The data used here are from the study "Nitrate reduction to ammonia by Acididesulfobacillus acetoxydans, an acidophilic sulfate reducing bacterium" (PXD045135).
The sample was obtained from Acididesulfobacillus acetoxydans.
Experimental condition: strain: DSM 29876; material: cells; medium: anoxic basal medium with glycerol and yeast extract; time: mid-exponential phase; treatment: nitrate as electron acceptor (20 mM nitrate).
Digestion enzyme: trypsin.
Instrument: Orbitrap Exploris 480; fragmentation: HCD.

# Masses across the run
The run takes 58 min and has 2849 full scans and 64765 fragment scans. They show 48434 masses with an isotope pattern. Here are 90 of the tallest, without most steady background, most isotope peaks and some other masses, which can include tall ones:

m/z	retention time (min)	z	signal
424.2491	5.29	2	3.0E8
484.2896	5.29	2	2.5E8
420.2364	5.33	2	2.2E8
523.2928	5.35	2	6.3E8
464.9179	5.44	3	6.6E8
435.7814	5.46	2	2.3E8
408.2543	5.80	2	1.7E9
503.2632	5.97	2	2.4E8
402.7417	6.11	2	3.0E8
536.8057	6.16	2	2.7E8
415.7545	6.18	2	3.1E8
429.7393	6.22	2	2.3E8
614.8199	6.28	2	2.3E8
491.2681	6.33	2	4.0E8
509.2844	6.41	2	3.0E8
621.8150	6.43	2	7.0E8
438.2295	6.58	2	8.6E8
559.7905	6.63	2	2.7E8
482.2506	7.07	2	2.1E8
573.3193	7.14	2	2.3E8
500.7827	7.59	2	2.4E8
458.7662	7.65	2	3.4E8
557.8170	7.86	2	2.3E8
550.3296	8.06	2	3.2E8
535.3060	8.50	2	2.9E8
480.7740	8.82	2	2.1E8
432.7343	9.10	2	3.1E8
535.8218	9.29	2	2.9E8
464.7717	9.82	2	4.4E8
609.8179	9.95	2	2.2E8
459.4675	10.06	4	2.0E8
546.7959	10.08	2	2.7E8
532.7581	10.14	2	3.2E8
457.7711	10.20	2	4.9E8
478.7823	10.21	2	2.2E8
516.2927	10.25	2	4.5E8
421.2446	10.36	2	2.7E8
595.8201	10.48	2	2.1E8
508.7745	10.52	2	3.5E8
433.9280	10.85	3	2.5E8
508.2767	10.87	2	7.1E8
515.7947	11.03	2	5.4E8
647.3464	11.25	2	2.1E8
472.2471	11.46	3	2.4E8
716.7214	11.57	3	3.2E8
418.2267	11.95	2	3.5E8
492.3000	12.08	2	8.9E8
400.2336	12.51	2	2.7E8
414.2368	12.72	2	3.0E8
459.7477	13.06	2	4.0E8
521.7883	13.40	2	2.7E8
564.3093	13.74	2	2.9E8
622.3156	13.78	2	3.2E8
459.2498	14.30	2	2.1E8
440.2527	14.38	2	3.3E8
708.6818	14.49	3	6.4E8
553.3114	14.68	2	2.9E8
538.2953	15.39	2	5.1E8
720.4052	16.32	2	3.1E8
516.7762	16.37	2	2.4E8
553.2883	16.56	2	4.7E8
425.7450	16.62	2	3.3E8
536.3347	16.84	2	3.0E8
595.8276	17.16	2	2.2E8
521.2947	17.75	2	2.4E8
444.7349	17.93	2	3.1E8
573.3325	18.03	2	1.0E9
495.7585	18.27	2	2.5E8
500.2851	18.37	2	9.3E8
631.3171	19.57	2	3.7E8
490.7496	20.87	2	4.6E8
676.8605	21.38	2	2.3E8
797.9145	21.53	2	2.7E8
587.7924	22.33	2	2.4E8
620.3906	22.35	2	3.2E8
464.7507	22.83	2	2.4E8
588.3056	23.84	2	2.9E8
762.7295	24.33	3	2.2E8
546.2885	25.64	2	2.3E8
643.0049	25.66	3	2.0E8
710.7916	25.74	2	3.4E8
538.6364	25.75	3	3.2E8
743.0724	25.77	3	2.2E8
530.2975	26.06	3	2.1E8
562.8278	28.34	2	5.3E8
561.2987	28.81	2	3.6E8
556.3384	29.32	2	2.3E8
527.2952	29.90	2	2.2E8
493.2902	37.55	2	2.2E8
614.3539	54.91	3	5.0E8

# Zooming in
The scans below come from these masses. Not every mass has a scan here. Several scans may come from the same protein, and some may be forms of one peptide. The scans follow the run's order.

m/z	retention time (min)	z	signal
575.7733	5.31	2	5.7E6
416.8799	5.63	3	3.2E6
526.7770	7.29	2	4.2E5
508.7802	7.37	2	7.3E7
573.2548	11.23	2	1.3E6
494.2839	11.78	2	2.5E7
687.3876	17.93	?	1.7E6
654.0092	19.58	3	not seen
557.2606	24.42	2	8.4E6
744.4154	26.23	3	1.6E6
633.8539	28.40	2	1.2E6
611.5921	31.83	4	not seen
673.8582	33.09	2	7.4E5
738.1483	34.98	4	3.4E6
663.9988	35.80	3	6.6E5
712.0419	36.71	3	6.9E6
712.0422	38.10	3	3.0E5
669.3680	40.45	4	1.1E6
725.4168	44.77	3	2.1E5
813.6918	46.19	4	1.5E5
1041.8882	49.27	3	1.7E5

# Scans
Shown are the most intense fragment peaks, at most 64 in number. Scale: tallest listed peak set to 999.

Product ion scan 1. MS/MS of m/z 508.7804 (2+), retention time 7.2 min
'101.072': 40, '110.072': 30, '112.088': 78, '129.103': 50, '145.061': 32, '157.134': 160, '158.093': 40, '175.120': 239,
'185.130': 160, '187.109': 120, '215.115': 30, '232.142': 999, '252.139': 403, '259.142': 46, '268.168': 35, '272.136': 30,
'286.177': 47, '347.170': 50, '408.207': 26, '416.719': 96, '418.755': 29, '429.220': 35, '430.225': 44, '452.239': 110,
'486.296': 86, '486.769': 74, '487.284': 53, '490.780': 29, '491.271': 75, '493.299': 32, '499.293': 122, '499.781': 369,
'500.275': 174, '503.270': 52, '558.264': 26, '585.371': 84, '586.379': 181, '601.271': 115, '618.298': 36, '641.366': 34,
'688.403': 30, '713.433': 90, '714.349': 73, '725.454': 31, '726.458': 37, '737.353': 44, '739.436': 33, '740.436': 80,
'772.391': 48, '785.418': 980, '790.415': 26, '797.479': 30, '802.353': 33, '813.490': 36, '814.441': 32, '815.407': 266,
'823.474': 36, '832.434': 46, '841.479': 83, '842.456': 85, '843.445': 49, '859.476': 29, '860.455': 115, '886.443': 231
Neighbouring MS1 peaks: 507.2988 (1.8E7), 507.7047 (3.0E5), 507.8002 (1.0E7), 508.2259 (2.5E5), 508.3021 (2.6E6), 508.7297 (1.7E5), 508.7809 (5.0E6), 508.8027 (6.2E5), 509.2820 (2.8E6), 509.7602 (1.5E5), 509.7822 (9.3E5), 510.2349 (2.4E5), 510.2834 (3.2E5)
Labelled peaks:
y2 232.142
b7 785.418
y4++ 252.139
y7-NH3 815.407
y1 175.120
y8-NH3 886.443
b2 185.130
a2 157.134
y5-NH3 601.271
y8++ 452.239
y7++ 416.719
imm R-NH3 112.088
y4 503.270
y3 347.170
b3 286.177
y7 832.434
y1-NH3 158.093
y5 618.298
b3-H2O 268.168
y2-NH3 215.115
int(DR) 272.136
y7-NH3++ 408.207
Leading candidate: IATLDRDGR [99%]
Source protein: DNA-directed RNA polymerase subunit alpha (rpoA, A0A8S0W1Z5)

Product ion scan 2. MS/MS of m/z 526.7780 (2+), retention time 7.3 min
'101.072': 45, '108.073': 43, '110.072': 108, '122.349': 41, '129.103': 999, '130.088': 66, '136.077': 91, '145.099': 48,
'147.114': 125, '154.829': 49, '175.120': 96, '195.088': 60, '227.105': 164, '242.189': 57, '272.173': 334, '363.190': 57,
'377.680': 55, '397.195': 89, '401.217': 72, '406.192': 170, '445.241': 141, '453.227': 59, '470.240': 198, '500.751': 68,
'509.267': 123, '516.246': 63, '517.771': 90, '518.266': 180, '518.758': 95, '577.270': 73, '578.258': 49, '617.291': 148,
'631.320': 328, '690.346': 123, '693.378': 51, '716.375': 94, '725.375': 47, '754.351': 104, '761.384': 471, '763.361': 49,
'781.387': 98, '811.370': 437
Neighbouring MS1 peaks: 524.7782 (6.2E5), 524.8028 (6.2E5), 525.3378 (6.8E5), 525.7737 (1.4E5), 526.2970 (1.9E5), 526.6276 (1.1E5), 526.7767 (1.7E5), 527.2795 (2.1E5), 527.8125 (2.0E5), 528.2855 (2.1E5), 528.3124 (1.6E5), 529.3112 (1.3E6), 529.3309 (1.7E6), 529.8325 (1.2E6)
Labelled peaks:
y7 811.370
y2 272.173
y8++ 470.240
prec-NH3++ 518.266
y7++ 406.192
y5 617.291
imm H 110.072
y6 754.351
b7 781.387
y1 175.120
prec-H2O++ 517.771
y3 401.217
y4 516.246
b2 242.189
y6++ 377.680
Leading candidate: LKGHTDEPR [99%]
Source protein: DNA-directed RNA polymerase subunit alpha (rpoA, A0A8S0W1Z5)

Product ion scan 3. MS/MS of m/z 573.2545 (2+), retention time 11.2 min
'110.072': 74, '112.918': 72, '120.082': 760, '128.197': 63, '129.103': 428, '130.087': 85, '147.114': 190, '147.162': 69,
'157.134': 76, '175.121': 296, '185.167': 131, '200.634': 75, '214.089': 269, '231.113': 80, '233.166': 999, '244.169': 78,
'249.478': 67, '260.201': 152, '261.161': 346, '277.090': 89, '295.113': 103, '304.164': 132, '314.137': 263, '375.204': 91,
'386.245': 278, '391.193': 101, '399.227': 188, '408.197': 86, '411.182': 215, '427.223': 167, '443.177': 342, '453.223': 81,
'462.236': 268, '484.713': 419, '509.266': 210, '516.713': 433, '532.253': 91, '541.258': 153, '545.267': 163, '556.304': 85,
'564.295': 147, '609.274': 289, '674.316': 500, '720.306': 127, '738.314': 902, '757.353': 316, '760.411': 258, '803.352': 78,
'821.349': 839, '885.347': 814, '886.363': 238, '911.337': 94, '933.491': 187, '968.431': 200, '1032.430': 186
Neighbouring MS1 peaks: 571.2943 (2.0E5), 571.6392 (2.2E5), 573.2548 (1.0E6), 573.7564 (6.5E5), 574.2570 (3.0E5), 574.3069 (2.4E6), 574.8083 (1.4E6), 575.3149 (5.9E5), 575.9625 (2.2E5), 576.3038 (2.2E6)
Labelled peaks:
a2 233.166
y6 738.314
y7-CH4SO 821.349
y7 885.347
imm F 120.082
y6-CH4SO 674.316
y8++ 516.713
y8-CH4SO++ 484.713
b2 261.161
y7++ 443.177
y1 175.121
y5 609.274
y4 462.236
y7-CH4SO++ 411.182
y8 1032.430
prec-CH4SO++ 541.258
y2 304.164
y6-H2O 720.306
int(FM[Oxidation]) 295.113
y3 375.204
int(M[Oxidation]E) 277.090
b3 408.197
Leading candidate: LFM[Oxidation]EM[Oxidation]SAER [99%]
Source protein: DNA-directed RNA polymerase subunit alpha (rpoA, A0A8S0W1Z5)

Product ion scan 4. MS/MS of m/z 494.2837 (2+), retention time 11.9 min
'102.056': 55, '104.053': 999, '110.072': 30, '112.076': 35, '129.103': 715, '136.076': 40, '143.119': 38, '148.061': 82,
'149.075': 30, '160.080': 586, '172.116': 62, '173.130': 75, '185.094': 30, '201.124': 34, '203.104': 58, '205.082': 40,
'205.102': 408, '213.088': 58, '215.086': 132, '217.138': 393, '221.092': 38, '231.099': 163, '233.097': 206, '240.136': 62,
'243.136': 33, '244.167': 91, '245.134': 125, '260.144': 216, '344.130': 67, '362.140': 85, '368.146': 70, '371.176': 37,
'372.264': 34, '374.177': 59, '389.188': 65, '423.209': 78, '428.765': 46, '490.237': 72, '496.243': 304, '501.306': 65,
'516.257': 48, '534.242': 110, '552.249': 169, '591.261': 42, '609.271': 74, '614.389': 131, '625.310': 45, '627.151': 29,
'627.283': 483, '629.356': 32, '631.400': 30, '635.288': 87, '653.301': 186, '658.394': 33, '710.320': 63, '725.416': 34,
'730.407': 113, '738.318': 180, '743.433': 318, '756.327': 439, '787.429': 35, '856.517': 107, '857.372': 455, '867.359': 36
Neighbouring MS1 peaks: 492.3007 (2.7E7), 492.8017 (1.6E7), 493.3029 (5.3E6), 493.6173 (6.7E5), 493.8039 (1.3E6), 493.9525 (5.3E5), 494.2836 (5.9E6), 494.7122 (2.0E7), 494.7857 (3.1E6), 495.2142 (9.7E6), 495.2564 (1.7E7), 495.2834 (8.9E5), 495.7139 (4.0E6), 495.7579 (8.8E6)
Labelled peaks:
imm M 104.053
y1-H2O 129.103
a2 217.138
y6 743.433
y5 614.389
b2 245.134
y7 856.517
y2 244.167
y4 501.306
b3 374.177
imm E 102.056
y7++ 428.765
y6-H2O 725.416
y3 372.264
Leading candidate: MLEIEKPK [99%]
Source protein: DNA-directed RNA polymerase subunit alpha (rpoA, A0A8S0W1Z5)
Likely also present: MTEMKYGE (2+, m/z 494.71): y1 148.061, y2 205.082, b2 233.097, b3 362.140, y3 368.146, y4 496.243, y5 627.283, y6 756.327, y7 857.372

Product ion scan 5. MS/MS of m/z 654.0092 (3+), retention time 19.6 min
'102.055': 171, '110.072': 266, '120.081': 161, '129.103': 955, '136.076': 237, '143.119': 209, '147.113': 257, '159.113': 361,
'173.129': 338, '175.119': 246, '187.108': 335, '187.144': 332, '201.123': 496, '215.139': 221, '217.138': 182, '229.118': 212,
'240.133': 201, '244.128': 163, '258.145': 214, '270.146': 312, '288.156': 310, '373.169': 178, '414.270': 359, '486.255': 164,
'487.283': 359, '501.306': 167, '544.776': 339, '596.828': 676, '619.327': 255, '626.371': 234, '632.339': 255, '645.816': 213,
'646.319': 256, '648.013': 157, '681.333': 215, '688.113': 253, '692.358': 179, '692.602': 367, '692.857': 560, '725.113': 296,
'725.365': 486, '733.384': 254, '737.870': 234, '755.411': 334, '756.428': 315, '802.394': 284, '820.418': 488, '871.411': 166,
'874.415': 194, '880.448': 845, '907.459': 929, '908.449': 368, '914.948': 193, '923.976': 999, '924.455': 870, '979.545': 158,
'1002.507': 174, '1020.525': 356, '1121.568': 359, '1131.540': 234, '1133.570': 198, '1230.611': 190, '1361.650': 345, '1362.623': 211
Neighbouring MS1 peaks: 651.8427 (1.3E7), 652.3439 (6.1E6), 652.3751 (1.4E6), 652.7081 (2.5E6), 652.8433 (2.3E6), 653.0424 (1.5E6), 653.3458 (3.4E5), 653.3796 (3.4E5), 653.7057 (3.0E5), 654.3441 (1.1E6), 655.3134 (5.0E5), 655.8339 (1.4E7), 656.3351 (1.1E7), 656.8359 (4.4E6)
Labelled peaks:
y16++ 923.976
y1-H2O 129.103
b16++ 907.459
y15++ 880.448
b2 201.123
y4 487.283
y11 1361.650
a2 173.129
y3-NH3++ 187.108
y13++ 802.394
y1 147.113
y9 1131.540
y12++ 737.870
y11++ 681.333
b3 258.145
b3-H2O 240.133
y7 874.415
y16-H2O++ 914.948
y10 1230.611
int(SGVE) 373.169
y8 1002.507
imm E 102.055
b5 486.255
y2-H2O 244.128
Leading candidate: ISGVEIMVEKEEEPKDK [99%]
Source protein: DNA-directed RNA polymerase subunit alpha (rpoA, A0A8S0W1Z5)
Likely also present: SVTLSSTMSPAVK (2+, m/z 654.35): b3 288.156, y4 414.270, y5 501.306, y6 632.339, y8 820.418

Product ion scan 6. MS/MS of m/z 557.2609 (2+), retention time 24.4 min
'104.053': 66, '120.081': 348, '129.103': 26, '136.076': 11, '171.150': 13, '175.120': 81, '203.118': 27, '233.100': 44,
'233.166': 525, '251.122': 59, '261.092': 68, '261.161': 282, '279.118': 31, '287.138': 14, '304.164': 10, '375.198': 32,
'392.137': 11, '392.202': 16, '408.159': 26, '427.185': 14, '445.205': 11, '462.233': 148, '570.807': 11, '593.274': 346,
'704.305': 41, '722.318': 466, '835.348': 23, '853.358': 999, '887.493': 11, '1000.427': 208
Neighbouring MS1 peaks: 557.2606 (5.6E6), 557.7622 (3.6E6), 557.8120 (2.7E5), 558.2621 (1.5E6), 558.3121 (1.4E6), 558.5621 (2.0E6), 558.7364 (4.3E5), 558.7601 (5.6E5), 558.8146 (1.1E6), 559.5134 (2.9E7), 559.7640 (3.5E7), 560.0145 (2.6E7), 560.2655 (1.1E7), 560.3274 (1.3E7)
Against scan 3, the neutral mass is about 31.99 Da lighter. Shared peaks include that scan's b2, y1, y2, y3 and y4. Shifted by that mass, divided by the ion's charge: scan 3's y7 to 853.358, y7++ to 427.185, y8 to 1000.427.
Labelled peaks:
y7 853.358
a2 233.166
y6 722.318
imm F 120.081
y5 593.274
b2 261.161
y8 1000.427
y4 462.233
y1 175.120
int(ME) 261.092
imm M 104.053
int(FM-CO) 251.122
y6-H2O 704.305
y3 375.198
int(FM) 279.118
int(FME) 408.159
y7-H2O 835.348
b3 392.202
y2-NH3 287.138
y7++ 427.185
y4-NH3 445.205
y2 304.164
Leading candidate: LFMEMSAER [99%]
Source protein: DNA-directed RNA polymerase subunit alpha (rpoA, A0A8S0W1Z5)

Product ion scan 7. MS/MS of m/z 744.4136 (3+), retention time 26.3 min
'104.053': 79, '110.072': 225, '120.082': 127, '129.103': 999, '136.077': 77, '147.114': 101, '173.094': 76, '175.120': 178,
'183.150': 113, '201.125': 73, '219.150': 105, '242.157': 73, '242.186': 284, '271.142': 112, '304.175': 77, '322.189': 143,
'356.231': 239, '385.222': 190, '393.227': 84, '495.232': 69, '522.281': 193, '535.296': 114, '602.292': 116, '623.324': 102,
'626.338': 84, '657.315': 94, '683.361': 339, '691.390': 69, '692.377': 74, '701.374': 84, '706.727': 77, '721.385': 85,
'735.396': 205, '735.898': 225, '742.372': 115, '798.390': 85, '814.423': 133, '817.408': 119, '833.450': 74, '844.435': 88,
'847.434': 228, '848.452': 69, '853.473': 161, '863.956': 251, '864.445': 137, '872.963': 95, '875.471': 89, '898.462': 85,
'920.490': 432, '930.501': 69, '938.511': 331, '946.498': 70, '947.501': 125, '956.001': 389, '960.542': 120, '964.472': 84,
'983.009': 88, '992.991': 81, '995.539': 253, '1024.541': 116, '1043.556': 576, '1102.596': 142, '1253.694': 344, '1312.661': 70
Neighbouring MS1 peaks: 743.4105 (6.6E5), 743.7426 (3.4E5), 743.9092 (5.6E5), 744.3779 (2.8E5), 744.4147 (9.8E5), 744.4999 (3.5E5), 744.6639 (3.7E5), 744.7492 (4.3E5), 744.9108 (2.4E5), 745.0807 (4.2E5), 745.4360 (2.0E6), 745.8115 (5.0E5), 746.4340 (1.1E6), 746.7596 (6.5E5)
Labelled peaks:
y1-H2O 129.103
y9 1043.556
b16-NH3++ 920.490
y11 1253.694
y16++ 938.511
b2 242.186
y17++ 995.539
b3 356.231
y7 847.434
y9++ 522.281
imm F 120.082
b8-H2O 960.542
int(PYFSK) 623.324
y1 147.114
imm Y 136.077
y8 946.498
y12++ 691.390
Leading candidate: LKNPYFSKPIPVGWQTEVK [90%]
Source protein: Stage IV sporulation protein B (DEACI_2526, A0A8S0XC70)

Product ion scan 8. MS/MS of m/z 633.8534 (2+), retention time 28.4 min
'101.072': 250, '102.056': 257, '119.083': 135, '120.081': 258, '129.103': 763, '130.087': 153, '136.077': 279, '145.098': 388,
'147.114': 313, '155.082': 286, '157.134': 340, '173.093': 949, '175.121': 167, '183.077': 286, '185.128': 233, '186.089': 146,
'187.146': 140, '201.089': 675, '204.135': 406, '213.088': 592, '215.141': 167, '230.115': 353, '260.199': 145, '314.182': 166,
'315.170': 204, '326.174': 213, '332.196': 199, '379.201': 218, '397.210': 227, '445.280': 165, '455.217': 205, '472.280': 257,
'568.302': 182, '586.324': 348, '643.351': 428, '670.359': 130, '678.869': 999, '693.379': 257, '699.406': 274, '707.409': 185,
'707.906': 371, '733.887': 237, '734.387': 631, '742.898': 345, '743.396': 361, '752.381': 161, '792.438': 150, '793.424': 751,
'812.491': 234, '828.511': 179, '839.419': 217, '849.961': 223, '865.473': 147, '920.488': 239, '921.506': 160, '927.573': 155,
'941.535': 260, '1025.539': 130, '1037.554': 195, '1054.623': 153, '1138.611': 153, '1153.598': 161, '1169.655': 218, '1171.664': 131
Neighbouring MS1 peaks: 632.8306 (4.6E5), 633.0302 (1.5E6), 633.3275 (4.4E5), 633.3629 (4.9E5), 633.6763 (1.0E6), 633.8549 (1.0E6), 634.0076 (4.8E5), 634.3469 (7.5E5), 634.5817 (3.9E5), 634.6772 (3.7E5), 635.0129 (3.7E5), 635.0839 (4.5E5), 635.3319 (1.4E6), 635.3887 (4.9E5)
Labelled peaks:
y1-H2O 129.103
b2 213.088
y5 586.324
y1 147.114
y6 699.406
y8 941.535
imm E 102.056
y4 472.280
y7 812.491
y10 1169.655
b3 326.174
b4 455.217
b5 568.302
y1-NH3 130.087
y9 1054.623
y2 260.199
Leading candidate: PDIEILNPDLK [99%]
Source protein: DNA-directed RNA polymerase subunit alpha (rpoA, A0A8S0W1Z5)

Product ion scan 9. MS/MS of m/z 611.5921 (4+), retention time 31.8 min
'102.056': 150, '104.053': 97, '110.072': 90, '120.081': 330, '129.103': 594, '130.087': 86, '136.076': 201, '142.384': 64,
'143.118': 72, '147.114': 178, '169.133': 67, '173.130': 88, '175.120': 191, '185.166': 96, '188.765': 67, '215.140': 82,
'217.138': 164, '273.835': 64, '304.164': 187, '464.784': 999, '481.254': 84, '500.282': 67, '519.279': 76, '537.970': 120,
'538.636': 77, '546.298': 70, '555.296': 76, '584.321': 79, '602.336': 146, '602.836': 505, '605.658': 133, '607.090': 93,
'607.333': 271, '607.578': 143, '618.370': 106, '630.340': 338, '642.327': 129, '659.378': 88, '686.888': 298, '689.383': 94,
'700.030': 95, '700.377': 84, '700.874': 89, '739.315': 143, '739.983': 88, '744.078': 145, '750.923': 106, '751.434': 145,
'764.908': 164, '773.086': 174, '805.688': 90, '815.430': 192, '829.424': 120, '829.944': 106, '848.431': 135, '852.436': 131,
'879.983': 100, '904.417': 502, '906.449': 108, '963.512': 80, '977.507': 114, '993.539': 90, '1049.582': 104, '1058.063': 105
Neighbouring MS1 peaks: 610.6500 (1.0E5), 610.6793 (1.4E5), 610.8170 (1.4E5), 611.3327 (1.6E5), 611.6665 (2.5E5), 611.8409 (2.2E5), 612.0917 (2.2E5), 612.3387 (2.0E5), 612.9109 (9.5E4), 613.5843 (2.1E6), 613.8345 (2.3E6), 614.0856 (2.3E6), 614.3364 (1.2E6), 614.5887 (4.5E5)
Labelled peaks:
y12++ 630.340
imm F 120.081
y13++ 686.888
prec-NH3++++ 607.333
b7 815.430
imm E 102.056
y7 848.431
y14++ 750.923
y19++ 1058.063
prec-H2O++++ 607.090
y18++ 993.539
y8++ 481.254
b10-NH3++ 584.321
Leading candidate: KSLEEVEQKLGALGLGFRKPED [90%]
Source protein: DNA-directed RNA polymerase subunit alpha (rpoA, A0A8S0W1Z5)

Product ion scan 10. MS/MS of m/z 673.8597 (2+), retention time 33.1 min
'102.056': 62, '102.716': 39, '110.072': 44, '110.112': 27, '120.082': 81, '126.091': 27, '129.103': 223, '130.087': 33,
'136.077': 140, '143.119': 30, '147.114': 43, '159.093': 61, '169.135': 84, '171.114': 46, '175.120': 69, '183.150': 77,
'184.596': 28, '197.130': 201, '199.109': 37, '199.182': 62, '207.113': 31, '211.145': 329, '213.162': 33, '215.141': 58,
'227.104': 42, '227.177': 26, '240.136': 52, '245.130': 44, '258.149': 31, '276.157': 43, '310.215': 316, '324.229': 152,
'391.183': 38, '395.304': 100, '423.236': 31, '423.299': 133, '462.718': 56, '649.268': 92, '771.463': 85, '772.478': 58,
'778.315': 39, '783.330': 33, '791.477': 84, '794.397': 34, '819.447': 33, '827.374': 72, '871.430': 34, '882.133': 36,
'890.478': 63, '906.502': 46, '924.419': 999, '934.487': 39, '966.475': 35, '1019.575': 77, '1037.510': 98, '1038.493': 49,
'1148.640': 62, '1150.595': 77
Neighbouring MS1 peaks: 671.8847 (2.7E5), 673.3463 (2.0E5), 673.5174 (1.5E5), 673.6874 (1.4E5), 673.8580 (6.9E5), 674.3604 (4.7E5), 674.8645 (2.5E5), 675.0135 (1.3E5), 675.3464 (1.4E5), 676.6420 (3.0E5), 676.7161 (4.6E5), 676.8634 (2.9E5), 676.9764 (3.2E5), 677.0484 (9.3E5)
Labelled peaks:
y8 924.419
int(PL) 211.145
b3 310.215
y1-H2O 129.103
b2 197.130
int(PLI) 324.229
b4 423.299
a4 395.304
y9 1037.510
int(PGFTMD) 649.268
a2 169.135
imm F 120.082
int(PL-CO) 183.150
y10 1150.595
y7 827.374
imm E 102.056
int(LI-CO) 199.182
y8++ 462.718
y2 276.157
y1 147.114
y3 391.183
y1-NH3 130.087
y2-H2O 258.149
int(LI) 227.177
Leading candidate: VPLIPGFTMDEK [99%]
Source protein: Pyruvate formate-lyase 2-activating enzyme (DEACI_0760, A0A8S0X3I0)

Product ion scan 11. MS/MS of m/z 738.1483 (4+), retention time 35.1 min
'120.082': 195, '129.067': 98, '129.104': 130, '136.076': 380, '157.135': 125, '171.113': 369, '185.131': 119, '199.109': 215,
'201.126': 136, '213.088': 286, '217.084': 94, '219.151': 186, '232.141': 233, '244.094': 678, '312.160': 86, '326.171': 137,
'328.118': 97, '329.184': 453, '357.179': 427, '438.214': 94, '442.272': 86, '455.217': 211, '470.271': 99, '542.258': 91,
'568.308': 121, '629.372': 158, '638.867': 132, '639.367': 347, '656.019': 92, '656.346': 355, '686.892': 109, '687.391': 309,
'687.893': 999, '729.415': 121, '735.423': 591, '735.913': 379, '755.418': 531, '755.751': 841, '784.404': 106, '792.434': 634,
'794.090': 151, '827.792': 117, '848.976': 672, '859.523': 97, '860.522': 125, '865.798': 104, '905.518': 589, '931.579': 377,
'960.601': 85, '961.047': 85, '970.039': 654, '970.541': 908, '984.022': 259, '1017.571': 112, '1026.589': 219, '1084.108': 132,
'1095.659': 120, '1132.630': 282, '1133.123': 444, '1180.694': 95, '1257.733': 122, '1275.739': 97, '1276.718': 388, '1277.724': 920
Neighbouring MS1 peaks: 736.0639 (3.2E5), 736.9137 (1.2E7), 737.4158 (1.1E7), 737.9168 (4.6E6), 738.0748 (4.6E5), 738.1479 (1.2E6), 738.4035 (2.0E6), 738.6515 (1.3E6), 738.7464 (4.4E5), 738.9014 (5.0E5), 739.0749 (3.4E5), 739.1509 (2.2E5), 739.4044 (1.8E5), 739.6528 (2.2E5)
Labelled peaks:
y17++ M+1 970.541
y20+++ M+1 755.751
b3 244.094
y15++ 848.976
y17++ 970.039
y14++ 792.434
y16++ 905.518
y20+++ 755.418
a4 329.184
y20++ M+1 1133.123
b4 357.179
y20++ 1132.630
y2 232.141
y18++ 1026.589
int(PDIE) 455.217
y11++ 629.372
int(PDI) 326.171
y11 1257.733
y18-H2O++ 1017.571
y12++ 686.892
b2 129.067
int(DPD) 328.118
Leading candidate: AGDIITDPDIEILNPDLKIATLDRDGR [99%]
Source protein: DNA-directed RNA polymerase subunit alpha (rpoA, A0A8S0W1Z5)

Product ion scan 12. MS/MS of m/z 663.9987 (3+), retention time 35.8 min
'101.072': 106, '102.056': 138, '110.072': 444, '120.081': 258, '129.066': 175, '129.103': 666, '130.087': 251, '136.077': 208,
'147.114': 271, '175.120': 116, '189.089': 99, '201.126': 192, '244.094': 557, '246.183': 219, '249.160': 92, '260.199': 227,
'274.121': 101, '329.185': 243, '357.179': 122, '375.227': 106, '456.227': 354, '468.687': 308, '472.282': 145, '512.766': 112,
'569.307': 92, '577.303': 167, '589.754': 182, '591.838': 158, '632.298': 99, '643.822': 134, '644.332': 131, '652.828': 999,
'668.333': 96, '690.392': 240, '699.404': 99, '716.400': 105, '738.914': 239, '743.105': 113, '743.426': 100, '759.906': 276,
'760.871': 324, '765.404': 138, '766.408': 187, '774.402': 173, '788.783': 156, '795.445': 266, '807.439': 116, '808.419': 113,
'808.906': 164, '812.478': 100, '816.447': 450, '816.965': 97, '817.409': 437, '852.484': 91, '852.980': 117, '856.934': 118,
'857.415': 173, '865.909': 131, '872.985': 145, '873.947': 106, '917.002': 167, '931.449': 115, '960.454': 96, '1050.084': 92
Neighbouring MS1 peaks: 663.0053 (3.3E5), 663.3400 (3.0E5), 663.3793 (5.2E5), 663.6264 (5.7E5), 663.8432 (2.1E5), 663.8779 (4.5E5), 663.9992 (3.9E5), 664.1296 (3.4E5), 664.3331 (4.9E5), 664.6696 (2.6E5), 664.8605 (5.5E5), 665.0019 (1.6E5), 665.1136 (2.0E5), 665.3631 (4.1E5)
Against scan 8, this peptide measures about 723.28 Da heavier. Recurring here: that scan's y1, y2, y4, y6 and y7.
Labelled peaks:
y11++ 652.828
y1-H2O 129.103
b3 244.094
y14++ 817.409
y13++ 760.871
y1 147.114
y1-NH3 130.087
a4 329.185
y2 260.199
b2 129.066
y14-NH3++ 808.906
y4 472.282
y11-H2O++ 643.822
b4 357.179
y16++ 931.449
y3 375.227
a2 101.072
y15++ 873.947
y7 812.478
y6 699.404
b7-H2O 668.333
y5-NH3 569.307
Leading candidate: AGDIITDPDIEILNPDLK plus a calcium ion in place of two protons (+37.947 Da), site not determined [90%]
Source protein: DNA-directed RNA polymerase subunit alpha (rpoA, A0A8S0W1Z5)

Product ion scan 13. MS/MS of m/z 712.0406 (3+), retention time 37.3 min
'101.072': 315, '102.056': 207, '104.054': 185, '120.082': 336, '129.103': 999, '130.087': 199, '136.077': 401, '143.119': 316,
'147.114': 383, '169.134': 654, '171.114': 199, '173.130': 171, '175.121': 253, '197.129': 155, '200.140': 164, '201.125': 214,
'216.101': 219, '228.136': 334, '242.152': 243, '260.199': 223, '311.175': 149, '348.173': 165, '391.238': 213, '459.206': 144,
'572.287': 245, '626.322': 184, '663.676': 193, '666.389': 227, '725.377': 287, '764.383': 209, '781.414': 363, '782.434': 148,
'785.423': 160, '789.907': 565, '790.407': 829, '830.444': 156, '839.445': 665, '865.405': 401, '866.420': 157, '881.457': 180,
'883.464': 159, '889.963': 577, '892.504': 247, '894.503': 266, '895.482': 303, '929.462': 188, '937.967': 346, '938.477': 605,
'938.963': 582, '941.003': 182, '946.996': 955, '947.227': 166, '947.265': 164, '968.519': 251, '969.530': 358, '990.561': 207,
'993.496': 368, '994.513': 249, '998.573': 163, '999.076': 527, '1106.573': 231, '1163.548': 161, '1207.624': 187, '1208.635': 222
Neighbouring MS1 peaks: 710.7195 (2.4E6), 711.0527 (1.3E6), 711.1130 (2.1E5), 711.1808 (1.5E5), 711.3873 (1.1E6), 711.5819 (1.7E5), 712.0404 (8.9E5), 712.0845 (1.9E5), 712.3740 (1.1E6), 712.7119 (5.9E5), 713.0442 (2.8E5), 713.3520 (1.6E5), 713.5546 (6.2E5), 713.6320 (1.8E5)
Labelled peaks:
y1-H2O 129.103
y16++ 946.996
y13++ M+1 790.407
y14++ 839.445
y16-NH3++ 938.477
y15++ 889.963
y13++ 789.907
y7 865.405
y1 147.114
y8 993.496
b17++ 937.967
a2 101.072
y12++ 725.377
b18++ 994.513
b3 242.152
y9 1106.573
y2 260.199
y10 M+1 1208.635
y3 391.238
imm E 102.056
y1-NH3 130.087
b17-NH3++ 929.462
y10 1207.624
imm M 104.054
y15-NH3++ 881.457
y14-H2O++ 830.444
Leading candidate: AGINTVEELTLKTEEDMIK [99%]
Source protein: DNA-directed RNA polymerase subunit alpha (rpoA, A0A8S0W1Z5)

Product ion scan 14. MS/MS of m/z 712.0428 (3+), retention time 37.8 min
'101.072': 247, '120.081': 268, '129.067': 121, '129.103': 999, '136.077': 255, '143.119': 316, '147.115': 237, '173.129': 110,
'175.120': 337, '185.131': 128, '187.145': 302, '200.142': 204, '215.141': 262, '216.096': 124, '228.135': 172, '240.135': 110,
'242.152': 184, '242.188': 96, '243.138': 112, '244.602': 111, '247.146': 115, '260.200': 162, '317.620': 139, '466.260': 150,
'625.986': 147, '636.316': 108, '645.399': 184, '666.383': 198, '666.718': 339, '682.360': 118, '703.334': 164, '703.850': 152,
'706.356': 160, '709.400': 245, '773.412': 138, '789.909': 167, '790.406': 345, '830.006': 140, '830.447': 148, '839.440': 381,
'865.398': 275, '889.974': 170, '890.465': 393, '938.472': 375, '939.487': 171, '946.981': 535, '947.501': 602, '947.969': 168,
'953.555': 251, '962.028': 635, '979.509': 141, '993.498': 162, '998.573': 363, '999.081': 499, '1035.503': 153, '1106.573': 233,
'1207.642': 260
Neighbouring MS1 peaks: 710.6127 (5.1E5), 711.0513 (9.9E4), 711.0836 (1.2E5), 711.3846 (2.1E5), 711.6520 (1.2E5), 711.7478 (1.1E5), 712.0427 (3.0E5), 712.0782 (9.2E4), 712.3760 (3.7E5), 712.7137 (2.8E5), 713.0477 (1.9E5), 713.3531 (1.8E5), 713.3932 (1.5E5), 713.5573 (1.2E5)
The same precursor as scan 13. Shared peaks include scan 13's y7, y8, y9, y10, y13++, y14++, y15++ and y16++.
Labelled peaks:
y1-H2O 129.103
y16++ 946.981
y14++ 839.440
y16-NH3++ 938.472
y7 865.398
y10 1207.642
a2 101.072
y1 147.115
y9 1106.573
b3 242.152
y15++ 889.974
y13++ 789.909
y8 993.498
y2 260.200
prec-NH3+++ 706.356
y14-H2O++ 830.447
b2 129.067
y2-H2O 242.188
Leading candidate: AGINTVEELTLKTEEDMIK [99%]
Source protein: DNA-directed RNA polymerase subunit alpha (rpoA, A0A8S0W1Z5)

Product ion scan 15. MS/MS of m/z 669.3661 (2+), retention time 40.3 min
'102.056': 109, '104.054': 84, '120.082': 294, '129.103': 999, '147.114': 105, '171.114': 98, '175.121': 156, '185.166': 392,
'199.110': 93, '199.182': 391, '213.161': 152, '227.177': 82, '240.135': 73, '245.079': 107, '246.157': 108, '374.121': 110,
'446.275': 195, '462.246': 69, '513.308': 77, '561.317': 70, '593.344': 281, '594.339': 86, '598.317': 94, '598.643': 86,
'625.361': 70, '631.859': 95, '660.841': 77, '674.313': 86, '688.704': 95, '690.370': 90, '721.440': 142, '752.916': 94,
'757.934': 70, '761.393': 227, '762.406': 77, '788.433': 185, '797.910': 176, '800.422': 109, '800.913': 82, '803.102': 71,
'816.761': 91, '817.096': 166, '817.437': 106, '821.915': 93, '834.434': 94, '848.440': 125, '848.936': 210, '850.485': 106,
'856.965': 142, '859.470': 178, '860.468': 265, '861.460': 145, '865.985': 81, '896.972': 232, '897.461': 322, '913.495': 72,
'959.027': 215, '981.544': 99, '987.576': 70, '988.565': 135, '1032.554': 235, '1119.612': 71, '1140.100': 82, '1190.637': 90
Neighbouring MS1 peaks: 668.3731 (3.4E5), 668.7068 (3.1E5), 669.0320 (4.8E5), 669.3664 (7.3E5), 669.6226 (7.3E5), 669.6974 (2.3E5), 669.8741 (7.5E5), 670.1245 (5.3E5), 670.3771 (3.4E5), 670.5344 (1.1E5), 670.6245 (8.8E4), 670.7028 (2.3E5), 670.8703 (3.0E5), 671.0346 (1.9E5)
Labelled peaks:
y1 175.121
b7 721.440
imm E 102.056
prec-NH3++ 660.841
Leading candidate: TLALKGHTDEPR [60%]
Source protein: DNA-directed RNA polymerase subunit alpha (rpoA, A0A8S0W1Z5), if the peptide is right
Likely also present: IVPTFQEAMKVAEVTWR (3+, m/z 669.03): b2 213.161, y3 462.246, y4 561.317, y6 761.393, y7 860.468, y10 1190.637

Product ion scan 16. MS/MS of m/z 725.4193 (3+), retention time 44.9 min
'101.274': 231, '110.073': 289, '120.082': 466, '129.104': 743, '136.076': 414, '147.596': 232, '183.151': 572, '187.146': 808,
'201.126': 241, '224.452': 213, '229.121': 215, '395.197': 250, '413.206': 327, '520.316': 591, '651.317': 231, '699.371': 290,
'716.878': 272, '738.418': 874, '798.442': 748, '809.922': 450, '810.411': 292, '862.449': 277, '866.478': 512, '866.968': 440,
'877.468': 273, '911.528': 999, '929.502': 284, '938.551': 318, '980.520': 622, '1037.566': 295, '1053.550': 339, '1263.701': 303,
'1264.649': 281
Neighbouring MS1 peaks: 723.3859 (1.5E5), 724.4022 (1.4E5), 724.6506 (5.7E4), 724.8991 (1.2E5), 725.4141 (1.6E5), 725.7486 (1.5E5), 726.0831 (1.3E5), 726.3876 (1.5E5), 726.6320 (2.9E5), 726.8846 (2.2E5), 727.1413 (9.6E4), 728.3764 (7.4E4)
Labelled peaks:
b9 911.528
y6 738.418
b8 798.442
y1-H2O 129.104
y4 520.316
imm F 120.082
imm Y 136.076
y9 1053.550
int(PIDS) 413.206
y8 938.551
y11 1263.701
b7 699.371
Leading candidate: KADDVIGVIPIDSIFAPIYK [90%]
Source protein: DNA-directed RNA polymerase subunit alpha (rpoA, A0A8S0W1Z5)

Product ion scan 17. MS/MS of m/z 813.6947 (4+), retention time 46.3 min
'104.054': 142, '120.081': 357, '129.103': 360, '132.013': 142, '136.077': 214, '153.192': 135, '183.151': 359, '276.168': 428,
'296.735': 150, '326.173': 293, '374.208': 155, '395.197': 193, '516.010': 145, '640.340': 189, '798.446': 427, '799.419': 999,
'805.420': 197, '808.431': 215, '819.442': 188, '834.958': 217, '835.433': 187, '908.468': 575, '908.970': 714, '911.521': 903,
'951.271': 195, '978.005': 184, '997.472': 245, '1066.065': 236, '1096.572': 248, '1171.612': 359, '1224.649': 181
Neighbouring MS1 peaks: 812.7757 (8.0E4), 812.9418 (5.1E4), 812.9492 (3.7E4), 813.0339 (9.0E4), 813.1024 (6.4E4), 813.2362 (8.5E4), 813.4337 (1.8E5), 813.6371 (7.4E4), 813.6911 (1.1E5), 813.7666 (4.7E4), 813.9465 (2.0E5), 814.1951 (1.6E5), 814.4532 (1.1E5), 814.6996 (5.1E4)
Labelled peaks:
y13++ 799.419
b9 911.521
y15++ M+1 908.970
y15++ 908.468
y2 276.168
b8 798.446
imm F 120.081
int(PID) 326.173
y8 997.472
y18++ 1066.065
imm Y 136.077
b16-NH3++ 819.442
y10 1224.649
int(PIY) 374.208
Leading candidate: KADDVIGVIPIDSIFAPIYKVNYTVEDTR [60%]
Source protein: DNA-directed RNA polymerase subunit alpha (rpoA, A0A8S0W1Z5), if the peptide is right

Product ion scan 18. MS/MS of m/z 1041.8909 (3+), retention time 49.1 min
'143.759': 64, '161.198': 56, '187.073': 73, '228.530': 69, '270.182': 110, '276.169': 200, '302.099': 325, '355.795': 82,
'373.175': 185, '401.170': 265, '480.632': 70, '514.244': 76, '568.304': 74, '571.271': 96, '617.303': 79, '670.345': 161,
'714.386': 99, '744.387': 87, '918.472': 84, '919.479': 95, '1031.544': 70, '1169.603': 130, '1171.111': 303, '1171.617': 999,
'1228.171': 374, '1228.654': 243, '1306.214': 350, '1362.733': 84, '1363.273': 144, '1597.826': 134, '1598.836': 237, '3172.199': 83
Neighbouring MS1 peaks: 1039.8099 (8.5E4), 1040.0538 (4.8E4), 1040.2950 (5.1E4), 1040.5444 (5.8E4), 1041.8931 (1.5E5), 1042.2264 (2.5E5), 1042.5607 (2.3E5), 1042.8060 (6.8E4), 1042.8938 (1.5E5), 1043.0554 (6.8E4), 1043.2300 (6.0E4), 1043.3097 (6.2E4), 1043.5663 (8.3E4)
Labelled peaks:
b3 302.099
y20++ 1171.111
b4 401.170
y13 M+1 1598.836
y2 276.169
a4 373.175
b7 670.345
y13 1597.826
int(VIG) 270.182
b6 571.271
b5 514.244
b2 187.073
Leading candidate: ADDVIGVIPIDSIFAPIYKVNYTVEDTR [90%]
Source protein: DNA-directed RNA polymerase subunit alpha (rpoA, A0A8S0W1Z5)

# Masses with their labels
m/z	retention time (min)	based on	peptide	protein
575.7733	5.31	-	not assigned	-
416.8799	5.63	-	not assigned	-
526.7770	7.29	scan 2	LKGHTDEPR	rpoA
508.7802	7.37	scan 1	IATLDRDGR	rpoA
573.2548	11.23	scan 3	LFM[Oxidation]EM[Oxidation]SAER	rpoA
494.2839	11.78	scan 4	MLEIEKPK	rpoA
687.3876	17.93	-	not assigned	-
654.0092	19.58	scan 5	ISGVEIMVEKEEEPKDK	rpoA
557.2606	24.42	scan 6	LFMEMSAER	rpoA
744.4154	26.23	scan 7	LKNPYFSKPIPVGWQTEVK	Stage IV sporulation protein B (A0A8S0XC70)
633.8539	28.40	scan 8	PDIEILNPDLK	rpoA
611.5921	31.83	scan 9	KSLEEVEQKLGALGLGFRKPED	rpoA
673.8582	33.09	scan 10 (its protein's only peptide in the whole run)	VPLIPGFTMDEK	Pyruvate formate-lyase 2-activating enzyme (A0A8S0X3I0) (rests on one peptide)
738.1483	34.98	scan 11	AGDIITDPDIEILNPDLKIATLDRDGR	rpoA
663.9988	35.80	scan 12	AGDIITDPDIEILNPDLK with a calcium ion in place of two protons (+37.947 Da); the site is not settled	rpoA
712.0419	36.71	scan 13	AGINTVEELTLKTEEDMIK	rpoA
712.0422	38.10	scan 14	AGINTVEELTLKTEEDMIK	rpoA
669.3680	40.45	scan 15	TLALKGHTDEPR (uncertain)	rpoA, if the peptide is right
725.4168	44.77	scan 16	KADDVIGVIPIDSIFAPIYK	rpoA
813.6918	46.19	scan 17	KADDVIGVIPIDSIFAPIYKVNYTVEDTR (uncertain)	rpoA, if the peptide is right
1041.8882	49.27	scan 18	ADDVIGVIPIDSIFAPIYKVNYTVEDTR	rpoA

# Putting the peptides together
- Scans 1, 2, 3, 4, 5, 6, 8, 9, 11, 12, 13, 14, 16 and 18: 12 peptides of DNA-directed RNA polymerase subunit alpha (rpoA, A0A8S0W1Z5). These scans cover residues 1-8, 87-95, 109-144, 156-184, 231-247, 269-287 and 294-315 of its 315 residues. Scans 15 and 17 may belong here too.